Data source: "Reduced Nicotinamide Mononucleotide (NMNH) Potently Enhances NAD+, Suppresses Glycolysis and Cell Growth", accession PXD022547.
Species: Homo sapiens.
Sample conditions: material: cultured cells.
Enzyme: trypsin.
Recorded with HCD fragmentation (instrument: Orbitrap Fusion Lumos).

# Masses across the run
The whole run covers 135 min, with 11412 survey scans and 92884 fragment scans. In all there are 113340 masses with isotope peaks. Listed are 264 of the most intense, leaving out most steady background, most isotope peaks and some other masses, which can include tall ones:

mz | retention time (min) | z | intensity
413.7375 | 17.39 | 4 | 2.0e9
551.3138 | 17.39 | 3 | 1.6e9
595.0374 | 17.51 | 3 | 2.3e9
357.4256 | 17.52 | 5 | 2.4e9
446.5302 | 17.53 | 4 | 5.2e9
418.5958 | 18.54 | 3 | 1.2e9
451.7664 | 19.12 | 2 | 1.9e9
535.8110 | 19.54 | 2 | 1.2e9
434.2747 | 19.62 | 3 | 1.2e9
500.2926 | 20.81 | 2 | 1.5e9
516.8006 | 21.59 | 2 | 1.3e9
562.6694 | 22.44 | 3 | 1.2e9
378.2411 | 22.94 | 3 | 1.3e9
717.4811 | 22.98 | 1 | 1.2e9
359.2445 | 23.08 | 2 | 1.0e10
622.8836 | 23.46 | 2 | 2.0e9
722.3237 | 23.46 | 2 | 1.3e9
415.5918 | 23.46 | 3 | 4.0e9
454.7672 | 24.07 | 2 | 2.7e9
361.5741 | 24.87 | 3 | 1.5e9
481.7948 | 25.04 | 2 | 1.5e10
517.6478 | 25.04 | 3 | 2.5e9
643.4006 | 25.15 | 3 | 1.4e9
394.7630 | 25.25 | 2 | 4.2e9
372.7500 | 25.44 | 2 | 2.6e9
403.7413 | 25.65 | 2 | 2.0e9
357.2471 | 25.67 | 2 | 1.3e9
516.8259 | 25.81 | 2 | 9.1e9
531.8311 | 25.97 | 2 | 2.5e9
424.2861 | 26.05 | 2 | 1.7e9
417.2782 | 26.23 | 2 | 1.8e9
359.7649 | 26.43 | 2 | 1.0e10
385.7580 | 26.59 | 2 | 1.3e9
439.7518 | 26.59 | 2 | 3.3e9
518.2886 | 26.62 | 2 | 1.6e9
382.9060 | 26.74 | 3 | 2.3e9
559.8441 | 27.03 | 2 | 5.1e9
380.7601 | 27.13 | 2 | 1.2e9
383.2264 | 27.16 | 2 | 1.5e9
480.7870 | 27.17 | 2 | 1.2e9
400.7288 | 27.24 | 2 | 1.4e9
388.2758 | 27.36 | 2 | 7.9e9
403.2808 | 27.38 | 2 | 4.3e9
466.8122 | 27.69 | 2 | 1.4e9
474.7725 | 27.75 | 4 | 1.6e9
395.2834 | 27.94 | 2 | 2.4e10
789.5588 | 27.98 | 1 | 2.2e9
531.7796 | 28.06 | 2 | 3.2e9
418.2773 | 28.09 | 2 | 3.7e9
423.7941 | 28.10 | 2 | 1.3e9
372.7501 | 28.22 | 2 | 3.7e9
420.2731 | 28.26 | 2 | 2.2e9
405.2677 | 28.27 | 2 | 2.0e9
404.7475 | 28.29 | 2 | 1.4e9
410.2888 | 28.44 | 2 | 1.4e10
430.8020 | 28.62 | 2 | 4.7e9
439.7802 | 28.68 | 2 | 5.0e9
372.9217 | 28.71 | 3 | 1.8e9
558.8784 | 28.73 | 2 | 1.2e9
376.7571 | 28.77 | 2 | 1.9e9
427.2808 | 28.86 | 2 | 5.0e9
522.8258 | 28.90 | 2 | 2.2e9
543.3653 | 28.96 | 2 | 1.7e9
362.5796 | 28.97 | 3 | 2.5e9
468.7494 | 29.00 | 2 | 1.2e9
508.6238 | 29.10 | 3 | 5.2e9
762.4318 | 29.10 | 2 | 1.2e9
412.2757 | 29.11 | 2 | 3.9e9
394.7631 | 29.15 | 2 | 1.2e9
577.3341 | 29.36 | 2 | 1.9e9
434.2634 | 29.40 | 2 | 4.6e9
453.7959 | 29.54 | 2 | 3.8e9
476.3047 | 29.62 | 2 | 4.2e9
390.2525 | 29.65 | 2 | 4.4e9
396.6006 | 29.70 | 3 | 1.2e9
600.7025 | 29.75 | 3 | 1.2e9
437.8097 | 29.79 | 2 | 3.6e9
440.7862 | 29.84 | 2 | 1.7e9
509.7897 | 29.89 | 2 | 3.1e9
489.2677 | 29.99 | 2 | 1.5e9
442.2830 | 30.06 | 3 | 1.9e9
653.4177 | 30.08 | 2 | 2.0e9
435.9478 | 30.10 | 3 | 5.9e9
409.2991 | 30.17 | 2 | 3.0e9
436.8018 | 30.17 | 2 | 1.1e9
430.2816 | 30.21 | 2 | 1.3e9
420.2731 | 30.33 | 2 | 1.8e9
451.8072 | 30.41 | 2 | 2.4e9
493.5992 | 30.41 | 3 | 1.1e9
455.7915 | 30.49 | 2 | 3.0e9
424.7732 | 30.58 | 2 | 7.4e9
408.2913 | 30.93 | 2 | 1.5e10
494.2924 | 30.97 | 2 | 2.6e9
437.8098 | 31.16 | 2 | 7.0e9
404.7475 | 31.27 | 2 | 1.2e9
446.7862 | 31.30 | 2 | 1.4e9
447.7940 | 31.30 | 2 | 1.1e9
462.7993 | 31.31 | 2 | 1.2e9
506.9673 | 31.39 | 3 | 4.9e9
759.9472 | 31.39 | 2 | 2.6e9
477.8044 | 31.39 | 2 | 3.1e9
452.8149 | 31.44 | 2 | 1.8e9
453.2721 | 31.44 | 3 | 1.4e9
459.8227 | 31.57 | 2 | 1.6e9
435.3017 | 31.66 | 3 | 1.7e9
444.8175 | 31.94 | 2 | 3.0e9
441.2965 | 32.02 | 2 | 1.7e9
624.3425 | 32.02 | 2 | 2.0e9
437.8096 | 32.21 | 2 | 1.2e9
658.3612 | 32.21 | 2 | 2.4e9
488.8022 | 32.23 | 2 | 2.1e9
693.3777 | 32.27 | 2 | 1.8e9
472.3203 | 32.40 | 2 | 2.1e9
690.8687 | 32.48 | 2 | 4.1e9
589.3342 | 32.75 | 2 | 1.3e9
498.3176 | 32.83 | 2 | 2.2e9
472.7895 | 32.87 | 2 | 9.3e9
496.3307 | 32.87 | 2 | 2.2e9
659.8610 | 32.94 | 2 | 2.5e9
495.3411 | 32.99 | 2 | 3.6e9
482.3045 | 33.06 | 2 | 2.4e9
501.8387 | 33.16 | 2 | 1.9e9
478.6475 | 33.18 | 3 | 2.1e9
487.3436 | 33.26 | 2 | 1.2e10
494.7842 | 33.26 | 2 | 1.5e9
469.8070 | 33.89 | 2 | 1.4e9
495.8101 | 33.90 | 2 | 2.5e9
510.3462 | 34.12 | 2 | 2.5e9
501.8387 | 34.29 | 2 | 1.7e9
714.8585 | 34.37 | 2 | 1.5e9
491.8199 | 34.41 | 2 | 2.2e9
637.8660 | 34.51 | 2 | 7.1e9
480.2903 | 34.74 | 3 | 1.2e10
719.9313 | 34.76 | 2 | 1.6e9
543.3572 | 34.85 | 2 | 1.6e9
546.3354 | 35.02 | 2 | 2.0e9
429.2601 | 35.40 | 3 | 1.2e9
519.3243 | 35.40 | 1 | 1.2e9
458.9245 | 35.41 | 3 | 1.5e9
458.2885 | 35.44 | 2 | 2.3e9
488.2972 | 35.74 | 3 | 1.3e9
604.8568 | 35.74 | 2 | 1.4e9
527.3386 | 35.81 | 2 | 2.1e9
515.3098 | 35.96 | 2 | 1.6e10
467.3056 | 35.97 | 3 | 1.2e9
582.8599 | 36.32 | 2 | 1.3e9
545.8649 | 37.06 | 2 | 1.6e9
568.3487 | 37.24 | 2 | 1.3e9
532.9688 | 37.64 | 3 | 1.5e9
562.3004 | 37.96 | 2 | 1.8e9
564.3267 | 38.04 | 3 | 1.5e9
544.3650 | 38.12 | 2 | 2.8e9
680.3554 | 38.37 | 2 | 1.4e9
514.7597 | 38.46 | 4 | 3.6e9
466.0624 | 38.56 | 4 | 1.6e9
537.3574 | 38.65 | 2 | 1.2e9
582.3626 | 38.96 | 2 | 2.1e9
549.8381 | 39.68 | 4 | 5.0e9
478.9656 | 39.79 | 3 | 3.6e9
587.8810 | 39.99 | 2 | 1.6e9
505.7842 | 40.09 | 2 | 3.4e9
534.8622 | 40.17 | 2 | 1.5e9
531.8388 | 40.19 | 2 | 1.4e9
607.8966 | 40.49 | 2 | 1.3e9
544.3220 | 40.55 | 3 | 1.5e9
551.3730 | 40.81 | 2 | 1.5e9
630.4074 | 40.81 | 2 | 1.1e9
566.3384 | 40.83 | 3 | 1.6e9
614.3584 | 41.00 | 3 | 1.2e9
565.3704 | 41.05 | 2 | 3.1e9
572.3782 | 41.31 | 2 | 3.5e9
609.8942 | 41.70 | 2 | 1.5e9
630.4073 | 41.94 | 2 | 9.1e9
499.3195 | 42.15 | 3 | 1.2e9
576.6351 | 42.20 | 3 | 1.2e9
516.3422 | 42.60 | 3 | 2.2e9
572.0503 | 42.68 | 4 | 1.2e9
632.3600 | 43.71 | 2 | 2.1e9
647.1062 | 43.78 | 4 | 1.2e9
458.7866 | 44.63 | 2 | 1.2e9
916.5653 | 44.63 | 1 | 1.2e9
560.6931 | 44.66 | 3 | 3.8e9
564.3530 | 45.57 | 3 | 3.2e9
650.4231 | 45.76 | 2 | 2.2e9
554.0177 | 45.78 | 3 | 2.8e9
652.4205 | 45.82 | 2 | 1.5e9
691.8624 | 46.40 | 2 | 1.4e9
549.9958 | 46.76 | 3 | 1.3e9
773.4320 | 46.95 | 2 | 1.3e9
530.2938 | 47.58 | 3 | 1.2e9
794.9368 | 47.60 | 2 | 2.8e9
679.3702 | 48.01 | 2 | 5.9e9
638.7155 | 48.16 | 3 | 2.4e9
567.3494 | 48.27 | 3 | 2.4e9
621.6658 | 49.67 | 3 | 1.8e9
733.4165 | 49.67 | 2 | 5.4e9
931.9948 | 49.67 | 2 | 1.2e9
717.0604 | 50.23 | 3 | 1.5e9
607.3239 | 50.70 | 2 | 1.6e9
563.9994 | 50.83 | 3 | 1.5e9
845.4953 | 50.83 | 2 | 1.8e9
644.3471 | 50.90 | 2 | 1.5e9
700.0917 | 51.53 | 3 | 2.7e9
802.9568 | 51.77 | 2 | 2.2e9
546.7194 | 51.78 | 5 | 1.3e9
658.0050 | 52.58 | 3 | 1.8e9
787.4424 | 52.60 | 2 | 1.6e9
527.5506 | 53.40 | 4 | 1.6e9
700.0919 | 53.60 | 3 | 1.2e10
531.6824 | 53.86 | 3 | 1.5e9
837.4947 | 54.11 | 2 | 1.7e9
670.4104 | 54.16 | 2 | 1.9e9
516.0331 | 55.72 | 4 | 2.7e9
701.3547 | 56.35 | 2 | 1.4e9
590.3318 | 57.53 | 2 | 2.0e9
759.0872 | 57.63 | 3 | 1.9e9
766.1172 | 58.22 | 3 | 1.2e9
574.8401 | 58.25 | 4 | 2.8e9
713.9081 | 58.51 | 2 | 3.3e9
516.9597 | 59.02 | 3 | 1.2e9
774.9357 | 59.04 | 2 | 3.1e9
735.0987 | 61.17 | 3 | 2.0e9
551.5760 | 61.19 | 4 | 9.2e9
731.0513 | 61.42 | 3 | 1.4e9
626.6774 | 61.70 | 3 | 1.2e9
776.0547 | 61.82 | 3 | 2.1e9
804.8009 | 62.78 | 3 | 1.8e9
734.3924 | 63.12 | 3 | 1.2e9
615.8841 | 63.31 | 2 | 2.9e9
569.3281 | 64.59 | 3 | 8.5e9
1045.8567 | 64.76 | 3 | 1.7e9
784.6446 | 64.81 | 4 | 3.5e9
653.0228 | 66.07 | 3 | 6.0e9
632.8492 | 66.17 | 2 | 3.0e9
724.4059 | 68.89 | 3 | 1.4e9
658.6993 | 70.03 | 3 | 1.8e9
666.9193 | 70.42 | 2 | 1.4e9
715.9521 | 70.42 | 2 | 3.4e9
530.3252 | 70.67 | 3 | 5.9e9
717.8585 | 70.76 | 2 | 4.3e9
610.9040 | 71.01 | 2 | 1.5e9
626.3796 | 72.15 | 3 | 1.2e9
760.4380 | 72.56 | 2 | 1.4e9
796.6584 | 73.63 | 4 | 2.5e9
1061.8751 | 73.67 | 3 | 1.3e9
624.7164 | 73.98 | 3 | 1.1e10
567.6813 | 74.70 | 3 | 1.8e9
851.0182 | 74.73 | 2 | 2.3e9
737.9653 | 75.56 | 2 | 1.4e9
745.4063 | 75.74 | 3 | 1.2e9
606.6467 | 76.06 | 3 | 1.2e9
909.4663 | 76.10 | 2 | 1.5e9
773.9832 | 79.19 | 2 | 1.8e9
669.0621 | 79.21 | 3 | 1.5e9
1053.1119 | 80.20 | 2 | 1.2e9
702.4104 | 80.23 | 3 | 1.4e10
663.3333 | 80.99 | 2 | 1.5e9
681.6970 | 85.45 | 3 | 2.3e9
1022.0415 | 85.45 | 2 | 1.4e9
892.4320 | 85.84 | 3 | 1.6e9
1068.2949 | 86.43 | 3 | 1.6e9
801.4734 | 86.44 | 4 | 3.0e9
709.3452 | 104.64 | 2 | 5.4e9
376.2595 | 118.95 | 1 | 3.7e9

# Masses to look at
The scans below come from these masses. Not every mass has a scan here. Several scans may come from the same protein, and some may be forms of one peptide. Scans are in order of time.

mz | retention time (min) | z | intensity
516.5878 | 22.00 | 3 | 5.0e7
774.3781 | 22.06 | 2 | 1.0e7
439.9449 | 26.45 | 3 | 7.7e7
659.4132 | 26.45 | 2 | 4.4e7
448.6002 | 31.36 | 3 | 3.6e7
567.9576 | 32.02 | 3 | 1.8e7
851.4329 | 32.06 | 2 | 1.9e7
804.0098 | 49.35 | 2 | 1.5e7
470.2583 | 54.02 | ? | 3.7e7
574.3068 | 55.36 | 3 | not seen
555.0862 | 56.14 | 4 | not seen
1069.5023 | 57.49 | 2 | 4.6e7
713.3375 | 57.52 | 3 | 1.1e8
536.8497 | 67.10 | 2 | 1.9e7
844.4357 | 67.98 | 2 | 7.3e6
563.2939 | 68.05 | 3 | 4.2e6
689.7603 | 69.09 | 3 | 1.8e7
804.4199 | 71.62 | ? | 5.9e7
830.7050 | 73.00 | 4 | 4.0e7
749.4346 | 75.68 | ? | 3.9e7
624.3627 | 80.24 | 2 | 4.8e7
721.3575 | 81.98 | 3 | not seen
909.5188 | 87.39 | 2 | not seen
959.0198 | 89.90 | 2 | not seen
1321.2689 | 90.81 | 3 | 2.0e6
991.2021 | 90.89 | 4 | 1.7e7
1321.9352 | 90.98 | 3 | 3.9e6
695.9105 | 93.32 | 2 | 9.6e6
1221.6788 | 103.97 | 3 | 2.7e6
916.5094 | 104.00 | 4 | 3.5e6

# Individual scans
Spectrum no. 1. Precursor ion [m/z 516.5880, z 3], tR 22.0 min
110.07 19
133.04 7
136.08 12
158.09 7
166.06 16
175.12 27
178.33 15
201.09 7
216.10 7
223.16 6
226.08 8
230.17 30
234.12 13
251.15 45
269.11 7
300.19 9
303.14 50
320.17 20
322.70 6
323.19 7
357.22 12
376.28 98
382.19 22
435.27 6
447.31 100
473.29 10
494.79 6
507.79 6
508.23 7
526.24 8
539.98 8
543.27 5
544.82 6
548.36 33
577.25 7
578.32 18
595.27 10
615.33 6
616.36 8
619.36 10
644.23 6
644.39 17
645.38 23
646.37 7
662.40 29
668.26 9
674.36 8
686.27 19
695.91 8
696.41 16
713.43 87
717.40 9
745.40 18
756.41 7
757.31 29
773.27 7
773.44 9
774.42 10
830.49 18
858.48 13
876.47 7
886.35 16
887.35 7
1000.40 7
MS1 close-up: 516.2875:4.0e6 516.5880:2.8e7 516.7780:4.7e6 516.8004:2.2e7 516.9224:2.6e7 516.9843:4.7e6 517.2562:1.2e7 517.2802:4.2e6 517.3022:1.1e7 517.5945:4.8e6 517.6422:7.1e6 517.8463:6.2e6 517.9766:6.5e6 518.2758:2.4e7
Fragment assignments:
110.07 Imm-H
133.04 Imm-C(cam)
201.09 int. AE
216.10 int. NT
223.16 a2
230.17 tag ion
251.15 b2
269.11 int. HM
322.70 y4-H2O++
323.19 y4-NH3++
376.28 y1
382.19 b3
447.31 y2
508.23 b5-H2O
526.24 b5
548.36 y3
644.39 y4-H2O
645.38 y4-NH3
662.40 y4
668.26 b6-H2O
686.27 b6
757.31 b7
773.44 y5-H2O
774.42 y5-NH3
886.35 b8
1000.40 b9
Proposed sequence: IHMGSC(cam)AENTAK(tmt)
Reliability: 99%

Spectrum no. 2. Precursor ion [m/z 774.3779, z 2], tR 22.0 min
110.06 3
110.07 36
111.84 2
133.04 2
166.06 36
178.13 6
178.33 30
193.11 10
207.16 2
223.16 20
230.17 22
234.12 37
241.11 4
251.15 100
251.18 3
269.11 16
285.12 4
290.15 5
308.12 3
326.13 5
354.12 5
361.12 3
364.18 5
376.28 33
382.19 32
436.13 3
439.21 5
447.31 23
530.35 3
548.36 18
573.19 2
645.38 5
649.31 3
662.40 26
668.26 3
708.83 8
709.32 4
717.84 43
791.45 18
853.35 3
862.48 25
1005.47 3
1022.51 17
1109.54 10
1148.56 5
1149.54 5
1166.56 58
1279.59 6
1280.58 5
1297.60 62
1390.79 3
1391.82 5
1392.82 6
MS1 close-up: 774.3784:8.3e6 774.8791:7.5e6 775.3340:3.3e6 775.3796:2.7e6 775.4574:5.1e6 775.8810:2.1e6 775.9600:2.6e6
Same neutral mass as scan 1, in a different charge state and at about the same time. The peaks in common include scan 1's b2, b3, y1, y2, y3 and y4.
Fragment assignments:
110.07 Imm-H
133.04 Imm-C(cam)
223.16 a2
230.17 tag ion
241.11 int. HM-CO
251.15 b2
269.11 int. HM
326.13 int. HMG
361.12 int. C(cam)AE
364.18 b3-H2O
376.28 y1
382.19 b3
439.21 b4
447.31 y2
530.35 y3-H2O
548.36 y3
645.38 y4-NH3
649.31 y10++
662.40 y4
668.26 b6-H2O
708.83 y11-H2O++
709.32 y11-NH3++
717.84 y11++
791.45 y5
862.48 y6
1022.51 y7
1109.54 y8
1148.56 y9-H2O
1149.54 y9-NH3
1166.56 y9
1279.59 y10-H2O
1280.58 y10-NH3
1297.60 y10
Proposed sequence: IHMGSC(cam)AENTAK(tmt)
Reliability: 99%

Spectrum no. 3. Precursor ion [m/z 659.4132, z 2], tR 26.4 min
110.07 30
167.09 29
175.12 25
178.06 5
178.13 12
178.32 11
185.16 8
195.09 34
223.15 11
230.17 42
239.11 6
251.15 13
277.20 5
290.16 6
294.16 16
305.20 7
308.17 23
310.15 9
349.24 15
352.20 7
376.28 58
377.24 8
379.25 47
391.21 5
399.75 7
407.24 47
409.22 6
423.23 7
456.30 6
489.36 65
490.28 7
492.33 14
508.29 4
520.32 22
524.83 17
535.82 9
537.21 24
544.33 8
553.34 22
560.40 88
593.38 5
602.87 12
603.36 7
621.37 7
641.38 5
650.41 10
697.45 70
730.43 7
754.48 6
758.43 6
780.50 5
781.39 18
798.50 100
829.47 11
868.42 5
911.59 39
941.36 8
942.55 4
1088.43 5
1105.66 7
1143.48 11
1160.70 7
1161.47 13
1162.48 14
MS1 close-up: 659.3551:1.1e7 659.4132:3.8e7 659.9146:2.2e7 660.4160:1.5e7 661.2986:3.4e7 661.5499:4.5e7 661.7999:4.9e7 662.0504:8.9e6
Fragment assignments:
110.07 Imm-H
167.09 int. GH-CO
185.16 a2
195.09 int. GH
223.15 int. HL-CO
230.17 tag ion
239.11 int. TH
251.15 int. HL
294.16 int. VGH
308.17 int. GHL
310.15 int. THA
352.20 int. HLT
376.28 y1
379.25 a4
399.75 y5++
407.24 b4
409.22 int. GHLT
423.23 int. LTHA
456.30 y6++
489.36 y2
492.33 a5
520.32 b5
524.83 y7++
544.33 y8-H2O++
553.34 y8++
560.40 y3
593.38 a6
602.87 y9++
603.36 b6-H2O
621.37 b6
650.41 precursor-H2O++
697.45 y4
758.43 b7
780.50 y5-H2O
798.50 y5
829.47 b8
911.59 y6
942.55 b9
1105.66 y8
Proposed sequence: IVGHLTHALK(tmt)
Reliability: 99%

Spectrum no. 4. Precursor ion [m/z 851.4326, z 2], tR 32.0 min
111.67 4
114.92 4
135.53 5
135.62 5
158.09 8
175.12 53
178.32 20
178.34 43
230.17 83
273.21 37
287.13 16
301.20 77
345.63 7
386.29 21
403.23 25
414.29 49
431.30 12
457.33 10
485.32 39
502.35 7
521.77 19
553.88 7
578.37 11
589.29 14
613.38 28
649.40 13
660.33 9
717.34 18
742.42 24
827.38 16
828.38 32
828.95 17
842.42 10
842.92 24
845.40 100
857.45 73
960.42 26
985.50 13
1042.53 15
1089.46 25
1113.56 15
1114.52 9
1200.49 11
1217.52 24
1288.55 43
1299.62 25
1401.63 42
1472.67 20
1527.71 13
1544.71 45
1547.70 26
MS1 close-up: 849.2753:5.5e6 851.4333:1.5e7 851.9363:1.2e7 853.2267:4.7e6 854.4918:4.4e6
Fragment assignments:
158.09 y1-NH3
175.12 y1
230.17 tag ion
273.21 a1
287.13 y2-NH3
301.20 b1
386.29 a2
403.23 y3
414.29 b2
457.33 a3
485.32 b3
589.29 y5
613.38 b4
660.33 y6
717.34 y7
742.42 b5
827.38 y8-H2O
828.38 y8-NH3
842.42 precursor-H2O++
842.92 precursor-NH3++
845.40 y8
857.45 b6
960.42 y9
985.50 b7
1042.53 b8
1089.46 y10
1113.56 b9
1200.49 y11-NH3
1217.52 y11
1288.55 y12
1299.62 b11
1401.63 y13
1527.71 b13
Proposed sequence: (tmt)-ALAQEDQGAGEVER
Reliability: 99%

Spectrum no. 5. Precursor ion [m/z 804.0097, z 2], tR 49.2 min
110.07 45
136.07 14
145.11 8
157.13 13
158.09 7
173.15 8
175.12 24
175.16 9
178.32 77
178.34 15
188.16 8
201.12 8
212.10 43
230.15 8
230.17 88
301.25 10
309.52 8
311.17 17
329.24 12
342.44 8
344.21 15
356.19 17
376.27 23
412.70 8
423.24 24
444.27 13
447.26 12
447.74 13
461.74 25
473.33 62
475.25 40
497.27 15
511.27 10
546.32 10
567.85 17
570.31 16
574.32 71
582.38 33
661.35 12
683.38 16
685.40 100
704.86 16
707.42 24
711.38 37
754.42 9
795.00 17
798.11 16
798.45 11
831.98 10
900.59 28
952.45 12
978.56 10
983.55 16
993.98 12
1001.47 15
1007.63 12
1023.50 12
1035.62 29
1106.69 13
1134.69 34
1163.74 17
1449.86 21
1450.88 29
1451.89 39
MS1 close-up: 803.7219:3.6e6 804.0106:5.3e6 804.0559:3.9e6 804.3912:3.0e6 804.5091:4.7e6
Fragment assignments:
230.17 tag ion
301.25 a1
329.24 b1
376.27 y1
444.27 b2
473.33 y2
567.85 b6++
582.38 y6++
795.00 precursor-H2O++
1007.63 a5
1035.62 b5
1134.69 b6
Proposed sequence: (tmt)-VDFSK(tmt)VPK(tmt)
Reliability: 95%

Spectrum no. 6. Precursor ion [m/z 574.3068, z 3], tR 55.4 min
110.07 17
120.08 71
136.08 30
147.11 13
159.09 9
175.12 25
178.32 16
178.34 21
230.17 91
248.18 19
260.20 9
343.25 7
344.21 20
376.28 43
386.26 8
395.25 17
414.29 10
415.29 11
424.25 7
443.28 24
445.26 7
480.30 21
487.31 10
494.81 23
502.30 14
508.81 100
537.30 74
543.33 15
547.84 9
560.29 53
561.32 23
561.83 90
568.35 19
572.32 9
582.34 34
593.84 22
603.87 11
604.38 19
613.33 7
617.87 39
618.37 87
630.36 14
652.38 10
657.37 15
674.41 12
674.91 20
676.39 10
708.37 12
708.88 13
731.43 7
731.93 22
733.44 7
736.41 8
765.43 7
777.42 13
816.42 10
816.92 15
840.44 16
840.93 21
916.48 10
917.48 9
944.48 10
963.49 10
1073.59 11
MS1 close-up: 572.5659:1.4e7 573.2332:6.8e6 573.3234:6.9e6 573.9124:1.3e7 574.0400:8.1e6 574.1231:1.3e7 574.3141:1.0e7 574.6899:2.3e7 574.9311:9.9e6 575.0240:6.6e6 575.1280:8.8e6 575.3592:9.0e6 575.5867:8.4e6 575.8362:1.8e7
Fragment assignments:
120.08 Imm-F
175.12 y1
230.17 tag ion
343.25 b1
414.29 b2
502.30 y4
543.33 b3
613.33 y5-NH3
630.36 y5
657.37 b4
777.42 y6
944.48 b7
963.49 y8
Proposed sequence: (tmt)-LAENTGEFQEVVR
Reliability: 90%

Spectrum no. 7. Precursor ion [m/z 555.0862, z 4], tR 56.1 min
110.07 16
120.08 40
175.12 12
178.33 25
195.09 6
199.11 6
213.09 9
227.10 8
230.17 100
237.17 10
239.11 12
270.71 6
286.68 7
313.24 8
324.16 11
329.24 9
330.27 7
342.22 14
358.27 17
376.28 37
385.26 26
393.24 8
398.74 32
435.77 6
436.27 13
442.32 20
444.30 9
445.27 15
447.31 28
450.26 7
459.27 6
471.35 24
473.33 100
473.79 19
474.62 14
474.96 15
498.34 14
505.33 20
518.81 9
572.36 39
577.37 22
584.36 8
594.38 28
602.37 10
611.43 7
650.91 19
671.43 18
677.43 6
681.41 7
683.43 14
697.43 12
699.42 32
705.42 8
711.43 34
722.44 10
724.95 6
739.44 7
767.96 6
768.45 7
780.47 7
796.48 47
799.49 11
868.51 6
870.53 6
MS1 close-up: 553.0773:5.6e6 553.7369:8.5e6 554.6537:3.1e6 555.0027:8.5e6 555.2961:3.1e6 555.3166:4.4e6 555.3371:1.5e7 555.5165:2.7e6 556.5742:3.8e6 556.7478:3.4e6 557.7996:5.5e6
Fragment assignments:
120.08 Imm-F
199.11 int. PE-CO
213.09 int. PD
227.10 int. PE
230.17 tag ion
237.17 y2++
324.16 int. PPE
330.27 a1
342.22 b4++
358.27 y1-H2O
376.28 y1
398.74 y5++
450.26 b6-H2O++
459.27 b6++
471.35 b2
473.33 y2
474.62 b8+++
474.96 b8+++ iso1
505.33 int. FK(tmt)
577.37 y6++
584.36 y3-H2O
602.37 y3
650.91 y7++
681.41 y4-H2O
683.43 b4
699.42 y4
711.43 b8++
739.44 int. SFFK(tmt)
767.96 y9++
768.45 y9++ iso1
796.48 y5
Proposed sequence: K(tmt)LPDSFFK(tmt)PPEPK(tmt)
Reliability: 60%
Other contenders: (tmt)-KLPDSFFK(tmt)PPEPK(tmt) (prob. 40%)
Positional isomers that this scan does not fully resolve.

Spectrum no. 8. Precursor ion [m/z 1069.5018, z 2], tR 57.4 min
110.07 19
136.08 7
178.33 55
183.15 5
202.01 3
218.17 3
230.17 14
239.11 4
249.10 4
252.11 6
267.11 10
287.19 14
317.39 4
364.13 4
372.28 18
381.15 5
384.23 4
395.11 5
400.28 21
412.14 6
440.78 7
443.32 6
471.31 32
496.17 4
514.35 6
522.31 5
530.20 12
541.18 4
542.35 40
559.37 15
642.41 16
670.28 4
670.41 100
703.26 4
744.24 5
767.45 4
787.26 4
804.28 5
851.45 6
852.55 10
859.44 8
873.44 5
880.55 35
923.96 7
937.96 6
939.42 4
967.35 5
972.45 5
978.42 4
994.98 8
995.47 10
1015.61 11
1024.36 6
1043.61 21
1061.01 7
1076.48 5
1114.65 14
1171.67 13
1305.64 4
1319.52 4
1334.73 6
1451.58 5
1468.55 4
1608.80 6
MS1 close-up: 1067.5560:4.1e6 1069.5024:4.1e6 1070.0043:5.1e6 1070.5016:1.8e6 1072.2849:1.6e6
Fragment assignments:
110.07 Imm-H
136.08 Imm-Y
230.17 tag ion
239.11 int. HE-CO
249.10 int. HE-H2O
252.11 int. NH
267.11 int. HE
287.19 b1
372.28 a2
381.15 int. NHE
400.28 b2
412.14 int. C(cam)NH
443.32 a3
471.31 b3
530.20 y4
542.35 b4
642.41 a5
670.41 b5
787.26 y6-NH3
804.28 y6
852.55 a7
873.44 b14++
880.55 b7
937.96 b15++
967.35 y7
994.98 b16++
1015.61 a8
1024.36 y8
1043.61 b8
1114.65 b9
1171.67 b10
1334.73 b11
1451.58 y12-NH3
1608.80 b13
Proposed sequence: (tmt)-GIAAQPLYAGYC(cam)NHENM
Reliability: 99%

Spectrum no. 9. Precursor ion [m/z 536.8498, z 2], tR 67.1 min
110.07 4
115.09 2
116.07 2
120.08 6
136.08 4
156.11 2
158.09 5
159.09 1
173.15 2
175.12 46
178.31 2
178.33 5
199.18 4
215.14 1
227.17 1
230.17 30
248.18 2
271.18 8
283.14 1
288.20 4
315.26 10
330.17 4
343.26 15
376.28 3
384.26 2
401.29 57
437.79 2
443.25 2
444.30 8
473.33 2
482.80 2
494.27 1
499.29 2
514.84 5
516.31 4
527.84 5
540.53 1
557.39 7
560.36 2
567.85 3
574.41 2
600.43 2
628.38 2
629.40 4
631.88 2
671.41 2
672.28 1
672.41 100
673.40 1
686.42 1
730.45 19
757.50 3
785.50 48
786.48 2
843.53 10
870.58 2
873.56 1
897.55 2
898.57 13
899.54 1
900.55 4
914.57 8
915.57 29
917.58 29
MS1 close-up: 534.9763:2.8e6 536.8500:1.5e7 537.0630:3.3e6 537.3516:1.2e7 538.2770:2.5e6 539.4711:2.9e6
Fragment assignments:
158.09 y1-NH3
175.12 y1
199.18 int. LI-CO
215.14 int. TL
227.17 int. LI
230.17 tag ion
271.18 y2-NH3
288.20 y2
315.26 a1
330.17 int. TLD
343.26 b1
384.26 y3-NH3
401.29 y3
443.25 int. TLDL
444.30 b2
499.29 y4-NH3
516.31 y4
527.84 precursor-H2O++
557.39 b3
629.40 y5
672.41 b4
730.45 y6
757.50 a5
785.50 b5
Proposed sequence: (tmt)-ITLDLIR
Reliability: 99%

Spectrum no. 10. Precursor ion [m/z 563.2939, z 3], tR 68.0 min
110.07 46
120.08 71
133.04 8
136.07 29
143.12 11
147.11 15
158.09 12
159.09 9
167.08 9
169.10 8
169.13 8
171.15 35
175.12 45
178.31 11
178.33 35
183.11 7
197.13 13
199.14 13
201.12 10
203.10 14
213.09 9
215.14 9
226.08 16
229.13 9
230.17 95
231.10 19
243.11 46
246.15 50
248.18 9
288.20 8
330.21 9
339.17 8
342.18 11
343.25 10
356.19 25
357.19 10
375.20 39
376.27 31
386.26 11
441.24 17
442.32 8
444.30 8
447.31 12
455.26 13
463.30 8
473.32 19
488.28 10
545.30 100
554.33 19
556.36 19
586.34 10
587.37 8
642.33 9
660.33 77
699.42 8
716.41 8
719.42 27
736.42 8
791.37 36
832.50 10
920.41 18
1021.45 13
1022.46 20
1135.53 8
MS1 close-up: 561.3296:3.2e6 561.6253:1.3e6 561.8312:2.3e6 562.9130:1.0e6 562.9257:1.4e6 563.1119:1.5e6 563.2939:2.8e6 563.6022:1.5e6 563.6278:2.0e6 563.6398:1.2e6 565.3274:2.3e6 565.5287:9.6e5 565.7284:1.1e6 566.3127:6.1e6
Fragment assignments:
158.09 y1-NH3
171.15 a2
175.12 y1
199.14 b2
229.13 y2-NH3
246.15 y2
342.18 int. VNQ
356.19 int. NQL
357.19 y3-H2O
375.20 y3
441.24 b4
455.26 int. VNQL
488.28 y4
545.30 y5
554.33 b5
660.33 y6
791.37 y7
920.41 y8
1021.45 y9
Proposed sequence: VVNQLLTEMDGLEAR
Reliability: 99%

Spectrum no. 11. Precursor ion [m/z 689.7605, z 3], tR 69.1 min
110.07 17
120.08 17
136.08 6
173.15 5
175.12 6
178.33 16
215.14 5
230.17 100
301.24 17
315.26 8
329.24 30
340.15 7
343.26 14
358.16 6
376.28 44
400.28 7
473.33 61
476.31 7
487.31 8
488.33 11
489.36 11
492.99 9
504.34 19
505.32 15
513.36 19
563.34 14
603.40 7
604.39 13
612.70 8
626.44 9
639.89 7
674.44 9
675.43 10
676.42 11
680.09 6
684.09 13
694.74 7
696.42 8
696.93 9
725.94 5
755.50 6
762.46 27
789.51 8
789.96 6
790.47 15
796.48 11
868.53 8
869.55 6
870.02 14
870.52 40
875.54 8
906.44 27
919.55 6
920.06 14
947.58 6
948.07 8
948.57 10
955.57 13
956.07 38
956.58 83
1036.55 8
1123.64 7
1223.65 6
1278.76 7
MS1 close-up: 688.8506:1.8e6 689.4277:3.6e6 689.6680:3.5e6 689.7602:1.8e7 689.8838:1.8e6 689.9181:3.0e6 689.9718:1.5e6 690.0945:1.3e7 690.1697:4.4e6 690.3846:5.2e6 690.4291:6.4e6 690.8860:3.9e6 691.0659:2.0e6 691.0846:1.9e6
Fragment assignments:
120.08 Imm-F
230.17 tag ion
301.24 a1
329.24 b1
376.28 y1
476.31 b2
488.33 y4++
489.36 y2
563.34 b3
639.89 y7++
676.42 b4
684.09 precursor-NH3+++
696.42 y8++
696.93 y8++ iso1
789.51 b5
789.96 b10++
796.48 y10++
870.02 y11++
1278.76 y7
Proposed sequence: (tmt)-VFSIISSEK(tmt)ELK(tmt)
Reliability: 99%

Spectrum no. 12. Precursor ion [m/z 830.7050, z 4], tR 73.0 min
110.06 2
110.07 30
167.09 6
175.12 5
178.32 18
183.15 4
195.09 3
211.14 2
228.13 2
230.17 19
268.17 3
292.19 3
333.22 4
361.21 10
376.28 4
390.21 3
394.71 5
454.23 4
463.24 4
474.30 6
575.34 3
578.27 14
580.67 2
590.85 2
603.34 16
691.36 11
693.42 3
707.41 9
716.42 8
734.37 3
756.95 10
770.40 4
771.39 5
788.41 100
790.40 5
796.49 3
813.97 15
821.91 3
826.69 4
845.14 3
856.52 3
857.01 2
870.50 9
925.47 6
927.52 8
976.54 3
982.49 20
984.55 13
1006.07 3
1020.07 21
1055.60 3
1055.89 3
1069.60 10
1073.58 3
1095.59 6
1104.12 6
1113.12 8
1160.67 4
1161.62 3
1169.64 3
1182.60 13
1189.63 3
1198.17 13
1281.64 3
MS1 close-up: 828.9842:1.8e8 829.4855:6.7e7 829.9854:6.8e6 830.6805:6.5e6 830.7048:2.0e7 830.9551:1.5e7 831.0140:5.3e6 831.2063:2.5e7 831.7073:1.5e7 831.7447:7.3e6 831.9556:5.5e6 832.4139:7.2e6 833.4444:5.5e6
Fragment assignments:
110.07 Imm-H
167.09 int. GH-CO
175.12 y1
183.15 int. PI-CO
195.09 int. GH
211.14 int. PI
228.13 int. NI
230.17 tag ion
268.17 int. PIG
333.22 a1
361.21 b1
390.21 y4
394.71 y8++
454.23 int. IDPQ
463.24 y9++
474.30 b2
575.34 a3
578.27 y6
603.34 b3
691.36 y7
707.41 b8++
716.42 b4
756.95 b9++
770.40 y8-H2O
771.39 y8-NH3
788.41 y8
796.49 int. PQK(tmt)VN
813.97 b10++
870.50 b11++
925.47 y9
982.49 y10
984.55 b14++
1020.07 b15++
1069.60 b16++
1104.12 b17-H2O++
1113.12 b17++
1160.67 b18-H2O++
1182.60 y12
1198.17 b19++
Proposed sequence: (tmt)-MLEIDPQK(tmt)VNINGGAVSLGHPIGMSGAR
Reliability: 99%

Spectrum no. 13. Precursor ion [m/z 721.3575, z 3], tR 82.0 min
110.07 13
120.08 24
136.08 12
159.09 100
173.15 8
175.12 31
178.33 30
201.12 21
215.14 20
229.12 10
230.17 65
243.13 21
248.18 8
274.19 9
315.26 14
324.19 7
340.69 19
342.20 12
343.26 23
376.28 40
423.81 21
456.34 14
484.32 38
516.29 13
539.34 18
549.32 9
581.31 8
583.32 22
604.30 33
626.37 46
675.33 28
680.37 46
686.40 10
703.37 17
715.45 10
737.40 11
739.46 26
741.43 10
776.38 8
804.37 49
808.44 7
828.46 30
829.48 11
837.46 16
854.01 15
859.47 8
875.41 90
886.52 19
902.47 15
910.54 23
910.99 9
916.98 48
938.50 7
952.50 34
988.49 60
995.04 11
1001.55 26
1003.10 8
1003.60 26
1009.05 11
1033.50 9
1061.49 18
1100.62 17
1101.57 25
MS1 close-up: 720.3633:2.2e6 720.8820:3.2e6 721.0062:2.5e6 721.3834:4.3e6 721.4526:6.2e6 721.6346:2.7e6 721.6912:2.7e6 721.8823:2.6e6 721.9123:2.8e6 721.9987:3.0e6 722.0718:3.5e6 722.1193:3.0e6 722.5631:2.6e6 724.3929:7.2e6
Fragment assignments:
159.09 Imm-W
175.12 y1
230.17 tag ion
274.19 y2
484.32 y4
604.30 b4
675.33 b5
741.43 y6
776.38 a6
804.37 b6
828.46 y7
875.41 b7
988.49 y8
1033.50 a8
1061.49 b8
1101.57 y9
Proposed sequence: (tmt)-DAGMAEAWLC(cam)SQEPLVR
Reliability: 99%

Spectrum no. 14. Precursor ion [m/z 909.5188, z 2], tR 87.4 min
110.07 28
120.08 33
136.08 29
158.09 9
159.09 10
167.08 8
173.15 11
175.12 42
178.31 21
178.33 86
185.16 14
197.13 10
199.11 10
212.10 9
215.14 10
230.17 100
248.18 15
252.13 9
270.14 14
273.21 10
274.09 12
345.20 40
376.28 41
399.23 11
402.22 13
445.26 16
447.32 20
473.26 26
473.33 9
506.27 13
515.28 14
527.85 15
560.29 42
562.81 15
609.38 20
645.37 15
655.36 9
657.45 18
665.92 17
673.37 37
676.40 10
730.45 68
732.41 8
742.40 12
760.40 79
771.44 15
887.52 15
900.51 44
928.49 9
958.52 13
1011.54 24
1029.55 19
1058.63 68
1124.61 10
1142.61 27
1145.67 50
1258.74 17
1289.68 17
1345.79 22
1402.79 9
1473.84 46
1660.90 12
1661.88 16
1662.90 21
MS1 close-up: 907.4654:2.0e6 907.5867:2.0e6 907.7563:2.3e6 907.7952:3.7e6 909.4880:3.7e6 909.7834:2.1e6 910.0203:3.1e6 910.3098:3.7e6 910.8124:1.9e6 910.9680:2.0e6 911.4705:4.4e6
Fragment assignments:
120.08 Imm-F
158.09 y1-NH3
175.12 y1
197.13 int. TL-H2O
215.14 int. TL
230.17 tag ion
252.13 int. PAT-H2O
270.14 int. PAT
345.20 b1
399.23 y3-NH3
402.22 b2
445.26 a3
473.26 b3
560.29 b4
655.36 b5-H2O
673.37 b5
732.41 a6
742.40 b6-H2O
760.40 b6
900.51 precursor-H2O++
928.49 b8
1011.54 b9-H2O
1029.55 b9
1058.63 y9
1124.61 b10-H2O
1142.61 b10
1145.67 y10
1258.74 y11
1289.68 b11
1345.79 y12
1402.79 b12
1473.84 y14
Proposed sequence: (tmt)-DGASLSPATLFIQIR
Reliability: 99%

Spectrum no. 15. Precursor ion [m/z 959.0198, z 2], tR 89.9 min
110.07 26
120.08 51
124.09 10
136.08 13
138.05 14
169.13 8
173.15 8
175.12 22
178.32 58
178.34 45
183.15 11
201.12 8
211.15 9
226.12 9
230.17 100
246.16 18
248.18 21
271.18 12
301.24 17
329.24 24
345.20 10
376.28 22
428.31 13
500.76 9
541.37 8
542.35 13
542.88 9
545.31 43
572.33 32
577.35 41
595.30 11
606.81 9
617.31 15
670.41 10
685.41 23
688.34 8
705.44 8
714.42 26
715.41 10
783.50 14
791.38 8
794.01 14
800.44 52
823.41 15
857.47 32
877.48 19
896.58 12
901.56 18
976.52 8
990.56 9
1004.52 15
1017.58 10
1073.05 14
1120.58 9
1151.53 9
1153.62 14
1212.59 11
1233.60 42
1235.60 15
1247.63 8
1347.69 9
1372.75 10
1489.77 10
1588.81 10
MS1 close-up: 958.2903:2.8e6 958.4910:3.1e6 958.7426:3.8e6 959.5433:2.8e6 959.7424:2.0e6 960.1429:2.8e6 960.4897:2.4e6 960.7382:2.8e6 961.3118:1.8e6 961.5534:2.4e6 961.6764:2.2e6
Against scan 10, the neutral mass is about 229.17 Da heavier. Shared peaks include scan 10's y1, y2, y5 and y7. Shifted by that mass: that scan's b2 to 428.31, b4 to 670.41, b5 to 783.50.
Fragment assignments:
175.12 y1
230.17 tag ion
246.16 y2
301.24 a1
329.24 b1
428.31 b2
542.35 b3
545.31 y5
670.41 b4
783.50 b5
791.38 y7
896.58 b6
1247.63 y11
1372.75 b10
1489.77 y13
1588.81 y14
Proposed sequence: (tmt)-VVNQLLTEMDGLEAR
Reliability: 99%

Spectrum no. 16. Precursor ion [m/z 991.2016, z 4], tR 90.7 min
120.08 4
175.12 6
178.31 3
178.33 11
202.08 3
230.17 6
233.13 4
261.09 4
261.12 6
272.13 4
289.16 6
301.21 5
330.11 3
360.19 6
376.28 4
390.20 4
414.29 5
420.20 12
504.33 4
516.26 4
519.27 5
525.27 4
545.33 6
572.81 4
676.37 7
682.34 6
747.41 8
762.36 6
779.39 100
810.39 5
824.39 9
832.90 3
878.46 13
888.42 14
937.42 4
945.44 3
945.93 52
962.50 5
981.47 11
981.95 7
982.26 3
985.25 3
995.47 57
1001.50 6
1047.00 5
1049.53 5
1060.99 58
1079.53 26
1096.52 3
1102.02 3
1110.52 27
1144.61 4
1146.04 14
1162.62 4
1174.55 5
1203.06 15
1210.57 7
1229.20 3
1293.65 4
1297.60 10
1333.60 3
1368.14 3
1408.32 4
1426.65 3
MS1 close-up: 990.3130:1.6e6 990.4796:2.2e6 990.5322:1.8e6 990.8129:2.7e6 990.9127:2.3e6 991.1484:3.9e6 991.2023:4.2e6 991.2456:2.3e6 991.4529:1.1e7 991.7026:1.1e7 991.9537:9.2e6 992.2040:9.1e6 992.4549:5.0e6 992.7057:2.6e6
Fragment assignments:
175.12 y1
202.08 int. SN
230.17 tag ion
233.13 int. PY-CO
261.09 int. ME
261.12 int. PY
272.13 y2-NH3
289.16 y2
301.21 b1
360.19 int. VPY
390.20 y6++
414.29 b2
420.20 y3
519.27 y4
545.33 b3
676.37 b4
682.34 y5
747.41 b5
762.36 y6-NH3
779.39 y6
824.39 b13++
878.46 y7
888.42 b14++
937.42 b15-NH3++
945.93 b15++
962.50 b7
995.47 b16++
1049.53 b8
1060.99 b17++
1079.53 y9
1110.52 b18++
1144.61 b9-H2O
1146.04 b19++
1162.62 b9
1174.55 b20++
1203.06 b21++
1210.57 y10
1293.65 b10
1297.60 y11
1426.65 y12
Proposed sequence: (tmt)-AIMMASQSLMC(cam)GHQDVMVAGGMESMSNVPYVMNR
Reliability: 99%

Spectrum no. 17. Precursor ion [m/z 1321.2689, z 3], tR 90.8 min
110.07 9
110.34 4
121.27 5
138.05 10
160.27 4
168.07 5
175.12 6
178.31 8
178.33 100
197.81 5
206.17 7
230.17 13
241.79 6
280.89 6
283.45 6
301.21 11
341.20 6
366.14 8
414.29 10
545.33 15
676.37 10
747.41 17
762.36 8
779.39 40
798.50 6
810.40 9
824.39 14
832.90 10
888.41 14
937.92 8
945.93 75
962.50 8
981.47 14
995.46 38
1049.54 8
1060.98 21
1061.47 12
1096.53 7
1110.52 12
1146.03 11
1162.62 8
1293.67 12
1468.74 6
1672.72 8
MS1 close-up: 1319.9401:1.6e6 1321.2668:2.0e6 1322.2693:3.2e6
The same neutral mass as scan 16, at another charge and at about the same time. Shared peaks include that scan's b14++, b15++, b16++, b17++, b18++, b19++, y1 and y6.
Fragment assignments:
110.07 Imm-H
175.12 y1
230.17 tag ion
301.21 b1
414.29 b2
545.33 b3
676.37 b4
747.41 b5
762.36 y6-NH3
779.39 y6
824.39 b13++
888.41 b14++
945.93 b15++
962.50 b7
995.46 b16++
1049.54 b8
1060.98 b17++
1110.52 b18++
1146.03 b19++
1162.62 b9
1293.67 b10
Proposed sequence: (tmt)-AIMMASQSLMC(cam)GHQDVMVAGGMESMSNVPYVMNR
Reliability: 99%

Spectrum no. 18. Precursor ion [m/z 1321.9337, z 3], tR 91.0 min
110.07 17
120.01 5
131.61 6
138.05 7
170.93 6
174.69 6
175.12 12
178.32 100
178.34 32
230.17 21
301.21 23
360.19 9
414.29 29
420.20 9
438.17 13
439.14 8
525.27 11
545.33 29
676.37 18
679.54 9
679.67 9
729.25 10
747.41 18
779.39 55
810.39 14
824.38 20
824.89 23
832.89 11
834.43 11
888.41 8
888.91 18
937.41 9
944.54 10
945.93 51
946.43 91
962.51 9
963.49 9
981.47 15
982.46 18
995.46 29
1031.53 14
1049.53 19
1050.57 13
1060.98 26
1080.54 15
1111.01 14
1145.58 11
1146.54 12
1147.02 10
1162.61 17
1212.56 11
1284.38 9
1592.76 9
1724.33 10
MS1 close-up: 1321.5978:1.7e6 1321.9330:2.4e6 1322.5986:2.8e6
Fragment assignments:
110.07 Imm-H
175.12 y1
230.17 tag ion
301.21 b1
414.29 b2
420.20 y3
438.17 int. GHQD
545.33 b3
676.37 b4
747.41 b5
779.39 y6
824.38 b13++
824.89 b13++ iso1
834.43 b6
888.41 b14++
888.91 b14++ iso1
937.41 b15-NH3++
945.93 b15++
946.43 b15++ iso1
962.51 b7
995.46 b16++
1031.53 b8-H2O
1049.53 b8
1060.98 b17++
1145.58 b9-NH3
1162.61 b9
Proposed sequence: (tmt)-AIMMASQSLMC(cam)GHQDVMVAGGMESMSNVPYVMNR at M+2
Reliability: 95%

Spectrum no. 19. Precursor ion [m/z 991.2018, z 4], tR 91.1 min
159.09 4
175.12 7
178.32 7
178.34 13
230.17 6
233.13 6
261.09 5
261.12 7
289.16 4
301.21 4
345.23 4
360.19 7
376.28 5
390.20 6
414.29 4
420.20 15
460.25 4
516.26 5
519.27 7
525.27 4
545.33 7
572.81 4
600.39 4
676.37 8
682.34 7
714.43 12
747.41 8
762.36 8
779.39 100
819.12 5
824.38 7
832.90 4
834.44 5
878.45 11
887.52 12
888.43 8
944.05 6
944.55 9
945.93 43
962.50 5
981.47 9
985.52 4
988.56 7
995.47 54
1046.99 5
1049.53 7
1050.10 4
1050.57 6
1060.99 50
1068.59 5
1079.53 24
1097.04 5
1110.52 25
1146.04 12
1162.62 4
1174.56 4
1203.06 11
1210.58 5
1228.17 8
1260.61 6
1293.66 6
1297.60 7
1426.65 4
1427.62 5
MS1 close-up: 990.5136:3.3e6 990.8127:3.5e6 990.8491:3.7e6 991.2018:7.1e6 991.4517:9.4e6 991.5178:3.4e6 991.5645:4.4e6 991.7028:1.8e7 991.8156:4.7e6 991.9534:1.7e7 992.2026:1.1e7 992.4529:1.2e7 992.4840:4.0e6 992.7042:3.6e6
The same precursor as scan 16 and at about the same time. Recurring here: scan 16's y5, y6, y6++, y7, y9, y10, y11 and y12.
Fragment assignments:
175.12 y1
230.17 tag ion
233.13 int. PY-CO
261.09 int. ME
261.12 int. PY
289.16 y2
301.21 b1
360.19 int. VPY
390.20 y6++
414.29 b2
420.20 y3
519.27 y4
545.33 b3
676.37 b4
682.34 y5
747.41 b5
762.36 y6-NH3
779.39 y6
824.38 b13++
834.44 b6
878.45 y7
888.43 b14++
945.93 b15++
962.50 b7
995.47 b16++
1049.53 b8
1060.99 b17++
1079.53 y9
1110.52 b18++
1146.04 b19++
1162.62 b9
1174.56 b20++
1203.06 b21++
1210.58 y10
1293.66 b10
1297.60 y11
1426.65 y12
Proposed sequence: (tmt)-AIMMASQSLMC(cam)GHQDVMVAGGMESMSNVPYVMNR
Reliability: 99%

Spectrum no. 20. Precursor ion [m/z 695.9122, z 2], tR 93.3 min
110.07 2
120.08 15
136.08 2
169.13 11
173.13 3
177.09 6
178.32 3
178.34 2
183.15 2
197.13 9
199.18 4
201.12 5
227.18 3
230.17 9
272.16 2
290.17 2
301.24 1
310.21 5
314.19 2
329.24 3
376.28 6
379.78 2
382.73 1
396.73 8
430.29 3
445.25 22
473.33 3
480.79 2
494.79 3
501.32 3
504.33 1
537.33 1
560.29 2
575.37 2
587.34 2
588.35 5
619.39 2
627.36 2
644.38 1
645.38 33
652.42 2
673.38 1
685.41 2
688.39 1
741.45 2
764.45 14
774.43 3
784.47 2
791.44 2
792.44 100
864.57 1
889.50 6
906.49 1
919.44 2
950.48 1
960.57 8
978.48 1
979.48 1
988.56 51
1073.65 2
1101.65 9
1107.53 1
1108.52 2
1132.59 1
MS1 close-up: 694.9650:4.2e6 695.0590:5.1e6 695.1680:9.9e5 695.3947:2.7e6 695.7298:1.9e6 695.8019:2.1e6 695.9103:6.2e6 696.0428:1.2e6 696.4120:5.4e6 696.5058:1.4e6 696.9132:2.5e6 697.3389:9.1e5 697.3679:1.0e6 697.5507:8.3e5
Fragment assignments:
120.08 Imm-F
169.13 int. PV-CO
173.13 int. LS-CO
177.09 y2
197.13 int. PV
199.18 int. IL-CO
201.12 int. LS
227.18 int. IL
230.17 tag ion
272.16 y3-H2O
290.17 y3
301.24 a1
310.21 int. PVI
329.24 b1
430.29 b2
473.33 a3
501.32 b3
588.35 b4
627.36 b5-H2O
645.38 b5
764.45 a6
774.43 b6-H2O
792.44 b6
889.50 b7
960.57 a8
988.56 b8
1073.65 a9
1101.65 b9
Proposed sequence: (tmt)-VTASGFPVILSA
Reliability: 99%

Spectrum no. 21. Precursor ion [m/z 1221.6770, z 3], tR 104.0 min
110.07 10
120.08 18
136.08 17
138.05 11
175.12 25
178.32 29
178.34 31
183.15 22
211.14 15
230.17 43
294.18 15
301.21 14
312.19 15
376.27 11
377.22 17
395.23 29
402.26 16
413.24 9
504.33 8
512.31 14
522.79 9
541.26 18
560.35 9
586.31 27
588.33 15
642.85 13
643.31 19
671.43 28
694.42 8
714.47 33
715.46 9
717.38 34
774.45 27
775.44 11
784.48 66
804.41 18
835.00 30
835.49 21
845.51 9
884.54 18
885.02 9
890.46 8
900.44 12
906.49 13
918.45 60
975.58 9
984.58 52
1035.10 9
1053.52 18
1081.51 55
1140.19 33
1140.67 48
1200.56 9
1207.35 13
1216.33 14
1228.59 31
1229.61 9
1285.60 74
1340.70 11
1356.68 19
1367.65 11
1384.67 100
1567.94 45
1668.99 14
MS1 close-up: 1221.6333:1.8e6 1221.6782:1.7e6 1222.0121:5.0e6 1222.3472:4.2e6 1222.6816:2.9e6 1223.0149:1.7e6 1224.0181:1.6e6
Fragment assignments:
120.08 Imm-F
136.08 Imm-Y
175.12 y1
183.15 int. PL-CO
211.14 int. PL
230.17 tag ion
294.18 int. PLT-H2O
301.21 b1
312.19 int. PLT
402.26 b2
413.24 int. PLTT
512.31 int. PLTTV
560.35 a3
588.33 b3
671.43 y9++
717.38 b4
774.45 y6
784.48 y11++
804.41 b5
835.00 y12++
884.54 y13++
890.46 a6
900.44 b6-H2O
918.45 b6
975.58 y15-H2O++
984.58 y8
1035.10 y16++
1053.52 a7
1081.51 b7
1140.19 y18++
1228.59 b8
1285.60 b9
1356.68 a10
1367.65 b10-NH3
1384.67 b10
1567.94 y11
1668.99 y12
Proposed sequence: (tmt)-ATWESNYFGVPLTTVVTPEK(tmt)PIPIFIER
Reliability: 99%

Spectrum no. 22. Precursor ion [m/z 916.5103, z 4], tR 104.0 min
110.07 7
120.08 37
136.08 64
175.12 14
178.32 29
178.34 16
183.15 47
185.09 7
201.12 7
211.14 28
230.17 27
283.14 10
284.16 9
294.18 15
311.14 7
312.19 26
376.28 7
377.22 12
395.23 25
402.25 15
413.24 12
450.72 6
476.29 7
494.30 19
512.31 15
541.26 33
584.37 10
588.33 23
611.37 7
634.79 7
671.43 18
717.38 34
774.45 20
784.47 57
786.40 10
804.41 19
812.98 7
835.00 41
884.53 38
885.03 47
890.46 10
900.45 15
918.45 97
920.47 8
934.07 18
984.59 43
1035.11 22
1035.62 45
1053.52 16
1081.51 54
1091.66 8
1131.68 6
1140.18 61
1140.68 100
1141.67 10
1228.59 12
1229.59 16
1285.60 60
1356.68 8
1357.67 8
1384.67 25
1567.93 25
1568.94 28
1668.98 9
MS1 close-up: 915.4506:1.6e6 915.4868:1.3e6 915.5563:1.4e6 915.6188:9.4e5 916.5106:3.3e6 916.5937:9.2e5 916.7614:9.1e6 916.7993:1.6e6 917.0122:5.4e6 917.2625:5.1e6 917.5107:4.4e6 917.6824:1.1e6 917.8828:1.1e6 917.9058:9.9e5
The same neutral mass as scan 21, at another charge and at about the same time. Recurring here: scan 21's y9++, y11, y11++, y12, y12++, y13++, y16++ and y18++.
Fragment assignments:
120.08 Imm-F
136.08 Imm-Y
175.12 y1
183.15 int. PL-CO
201.12 int. TV
211.14 int. PL
230.17 tag ion
283.14 int. YF-CO
294.18 int. PLT-H2O
311.14 int. YF
312.19 int. PLT
402.25 b2
413.24 int. PLTT
512.31 int. PLTTV
588.33 b3
611.37 int. PLTTVV
671.43 y9++
717.38 b4
774.45 y6
784.47 y11++
786.40 b5-H2O
804.41 b5
835.00 y12++
884.53 y13++
885.03 y13++ iso1
890.46 a6
900.45 b6-H2O
918.45 b6
934.07 y14++
984.59 y8
1035.11 y16++
1035.62 y16++ iso1
1053.52 a7
1081.51 b7
1091.66 y17++
1131.68 y18-NH3++
1140.18 y18++
1140.68 y18++ iso1
1228.59 b8
1229.59 b8 iso1
1285.60 b9
1356.68 a10
1357.67 a10 iso1
1384.67 b10
1567.93 y11
1568.94 y11 iso1
1668.98 y12
Proposed sequence: (tmt)-ATWESNYFGVPLTTVVTPEK(tmt)PIPIFIER
Reliability: 99%

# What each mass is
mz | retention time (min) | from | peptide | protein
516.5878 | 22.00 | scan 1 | IHMGSC(cam)AENTAK(tmt) | ACAT1
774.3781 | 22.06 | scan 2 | IHMGSC(cam)AENTAK(tmt) | ACAT1
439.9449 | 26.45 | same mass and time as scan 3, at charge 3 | IVGHLTHALK(tmt) | ACAT1
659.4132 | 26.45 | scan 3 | IVGHLTHALK(tmt) | ACAT1
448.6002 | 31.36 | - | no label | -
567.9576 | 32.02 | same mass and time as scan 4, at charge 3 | (tmt)-ALAQEDQGAGEVER | SPTBN2
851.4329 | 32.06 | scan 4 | (tmt)-ALAQEDQGAGEVER | SPTBN2
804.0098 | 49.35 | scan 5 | (tmt)-VDFSK(tmt)VPK(tmt) | ACAT1
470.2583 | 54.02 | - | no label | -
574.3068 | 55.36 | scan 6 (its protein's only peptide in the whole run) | (tmt)-LAENTGEFQEVVR | PARP10 (rests on one peptide)
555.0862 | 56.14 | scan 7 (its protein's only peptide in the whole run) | K(tmt)LPDSFFK(tmt)PPEPK(tmt) (site uncertain) | YAP1 (rests on one peptide)
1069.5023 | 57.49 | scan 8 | (tmt)-GIAAQPLYAGYC(cam)NHENM | HEXB
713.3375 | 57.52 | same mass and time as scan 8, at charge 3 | (tmt)-GIAAQPLYAGYC(cam)NHENM | HEXB
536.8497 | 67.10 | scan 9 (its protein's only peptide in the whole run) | (tmt)-ITLDLIR | SRBD1 (rests on one peptide)
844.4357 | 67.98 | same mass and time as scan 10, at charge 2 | VVNQLLTEMDGLEAR | NVL
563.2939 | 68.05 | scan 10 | VVNQLLTEMDGLEAR | NVL
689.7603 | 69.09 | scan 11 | (tmt)-VFSIISSEK(tmt)ELK(tmt) | NVL
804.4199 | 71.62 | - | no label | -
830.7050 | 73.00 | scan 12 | (tmt)-MLEIDPQK(tmt)VNINGGAVSLGHPIGMSGAR | ACAT1
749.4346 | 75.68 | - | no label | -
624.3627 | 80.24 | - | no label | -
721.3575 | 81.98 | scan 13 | (tmt)-DAGMAEAWLC(cam)SQEPLVR | SPTBN2
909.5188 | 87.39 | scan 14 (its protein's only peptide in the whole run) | (tmt)-DGASLSPATLFIQIR | PLCD3 (rests on one peptide)
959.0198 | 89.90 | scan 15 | (tmt)-VVNQLLTEMDGLEAR | NVL
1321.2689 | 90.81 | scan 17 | (tmt)-AIMMASQSLMC(cam)GHQDVMVAGGMESMSNVPYVMNR | ACAT1
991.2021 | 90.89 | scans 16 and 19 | (tmt)-AIMMASQSLMC(cam)GHQDVMVAGGMESMSNVPYVMNR | ACAT1
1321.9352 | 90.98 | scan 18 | (tmt)-AIMMASQSLMC(cam)GHQDVMVAGGMESMSNVPYVMNR at M+2 | ACAT1
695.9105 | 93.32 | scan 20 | (tmt)-VTASGFPVILSA | HEXB
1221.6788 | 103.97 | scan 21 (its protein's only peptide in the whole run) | (tmt)-ATWESNYFGVPLTTVVTPEK(tmt)PIPIFIER | ARHGAP35 (rests on one peptide)
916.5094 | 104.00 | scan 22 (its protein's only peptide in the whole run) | (tmt)-ATWESNYFGVPLTTVVTPEK(tmt)PIPIFIER | ARHGAP35 (rests on one peptide)

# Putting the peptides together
- Scans 1, 2, 3, 5, 12, 16, 17, 18 and 19: 5 peptides of Acetyl-CoA acetyltransferase, mitochondrial (ACAT1, P24752). These scans cover residues 132-165, 191-202, 259-266 and 366-403 of its 427 residues.
- Scans 4 and 13: 2 peptides of Spectrin beta chain, non-erythrocytic 2 (SPTBN2, O15020). These scans cover residues 1448-1461 and 2021-2037 of its 2390 residues.
- Scans 8 and 20: 2 peptides of Beta-hexosaminidase subunit beta (HEXB, P07686). These scans cover residues 436-447 and 540-556 of its 556 residues.
- Scans 10, 11 and 15: 2 peptides of Nuclear valosin-containing protein-like (NVL, O15381). These scans cover residues 62-73 and 701-715 of its 856 residues.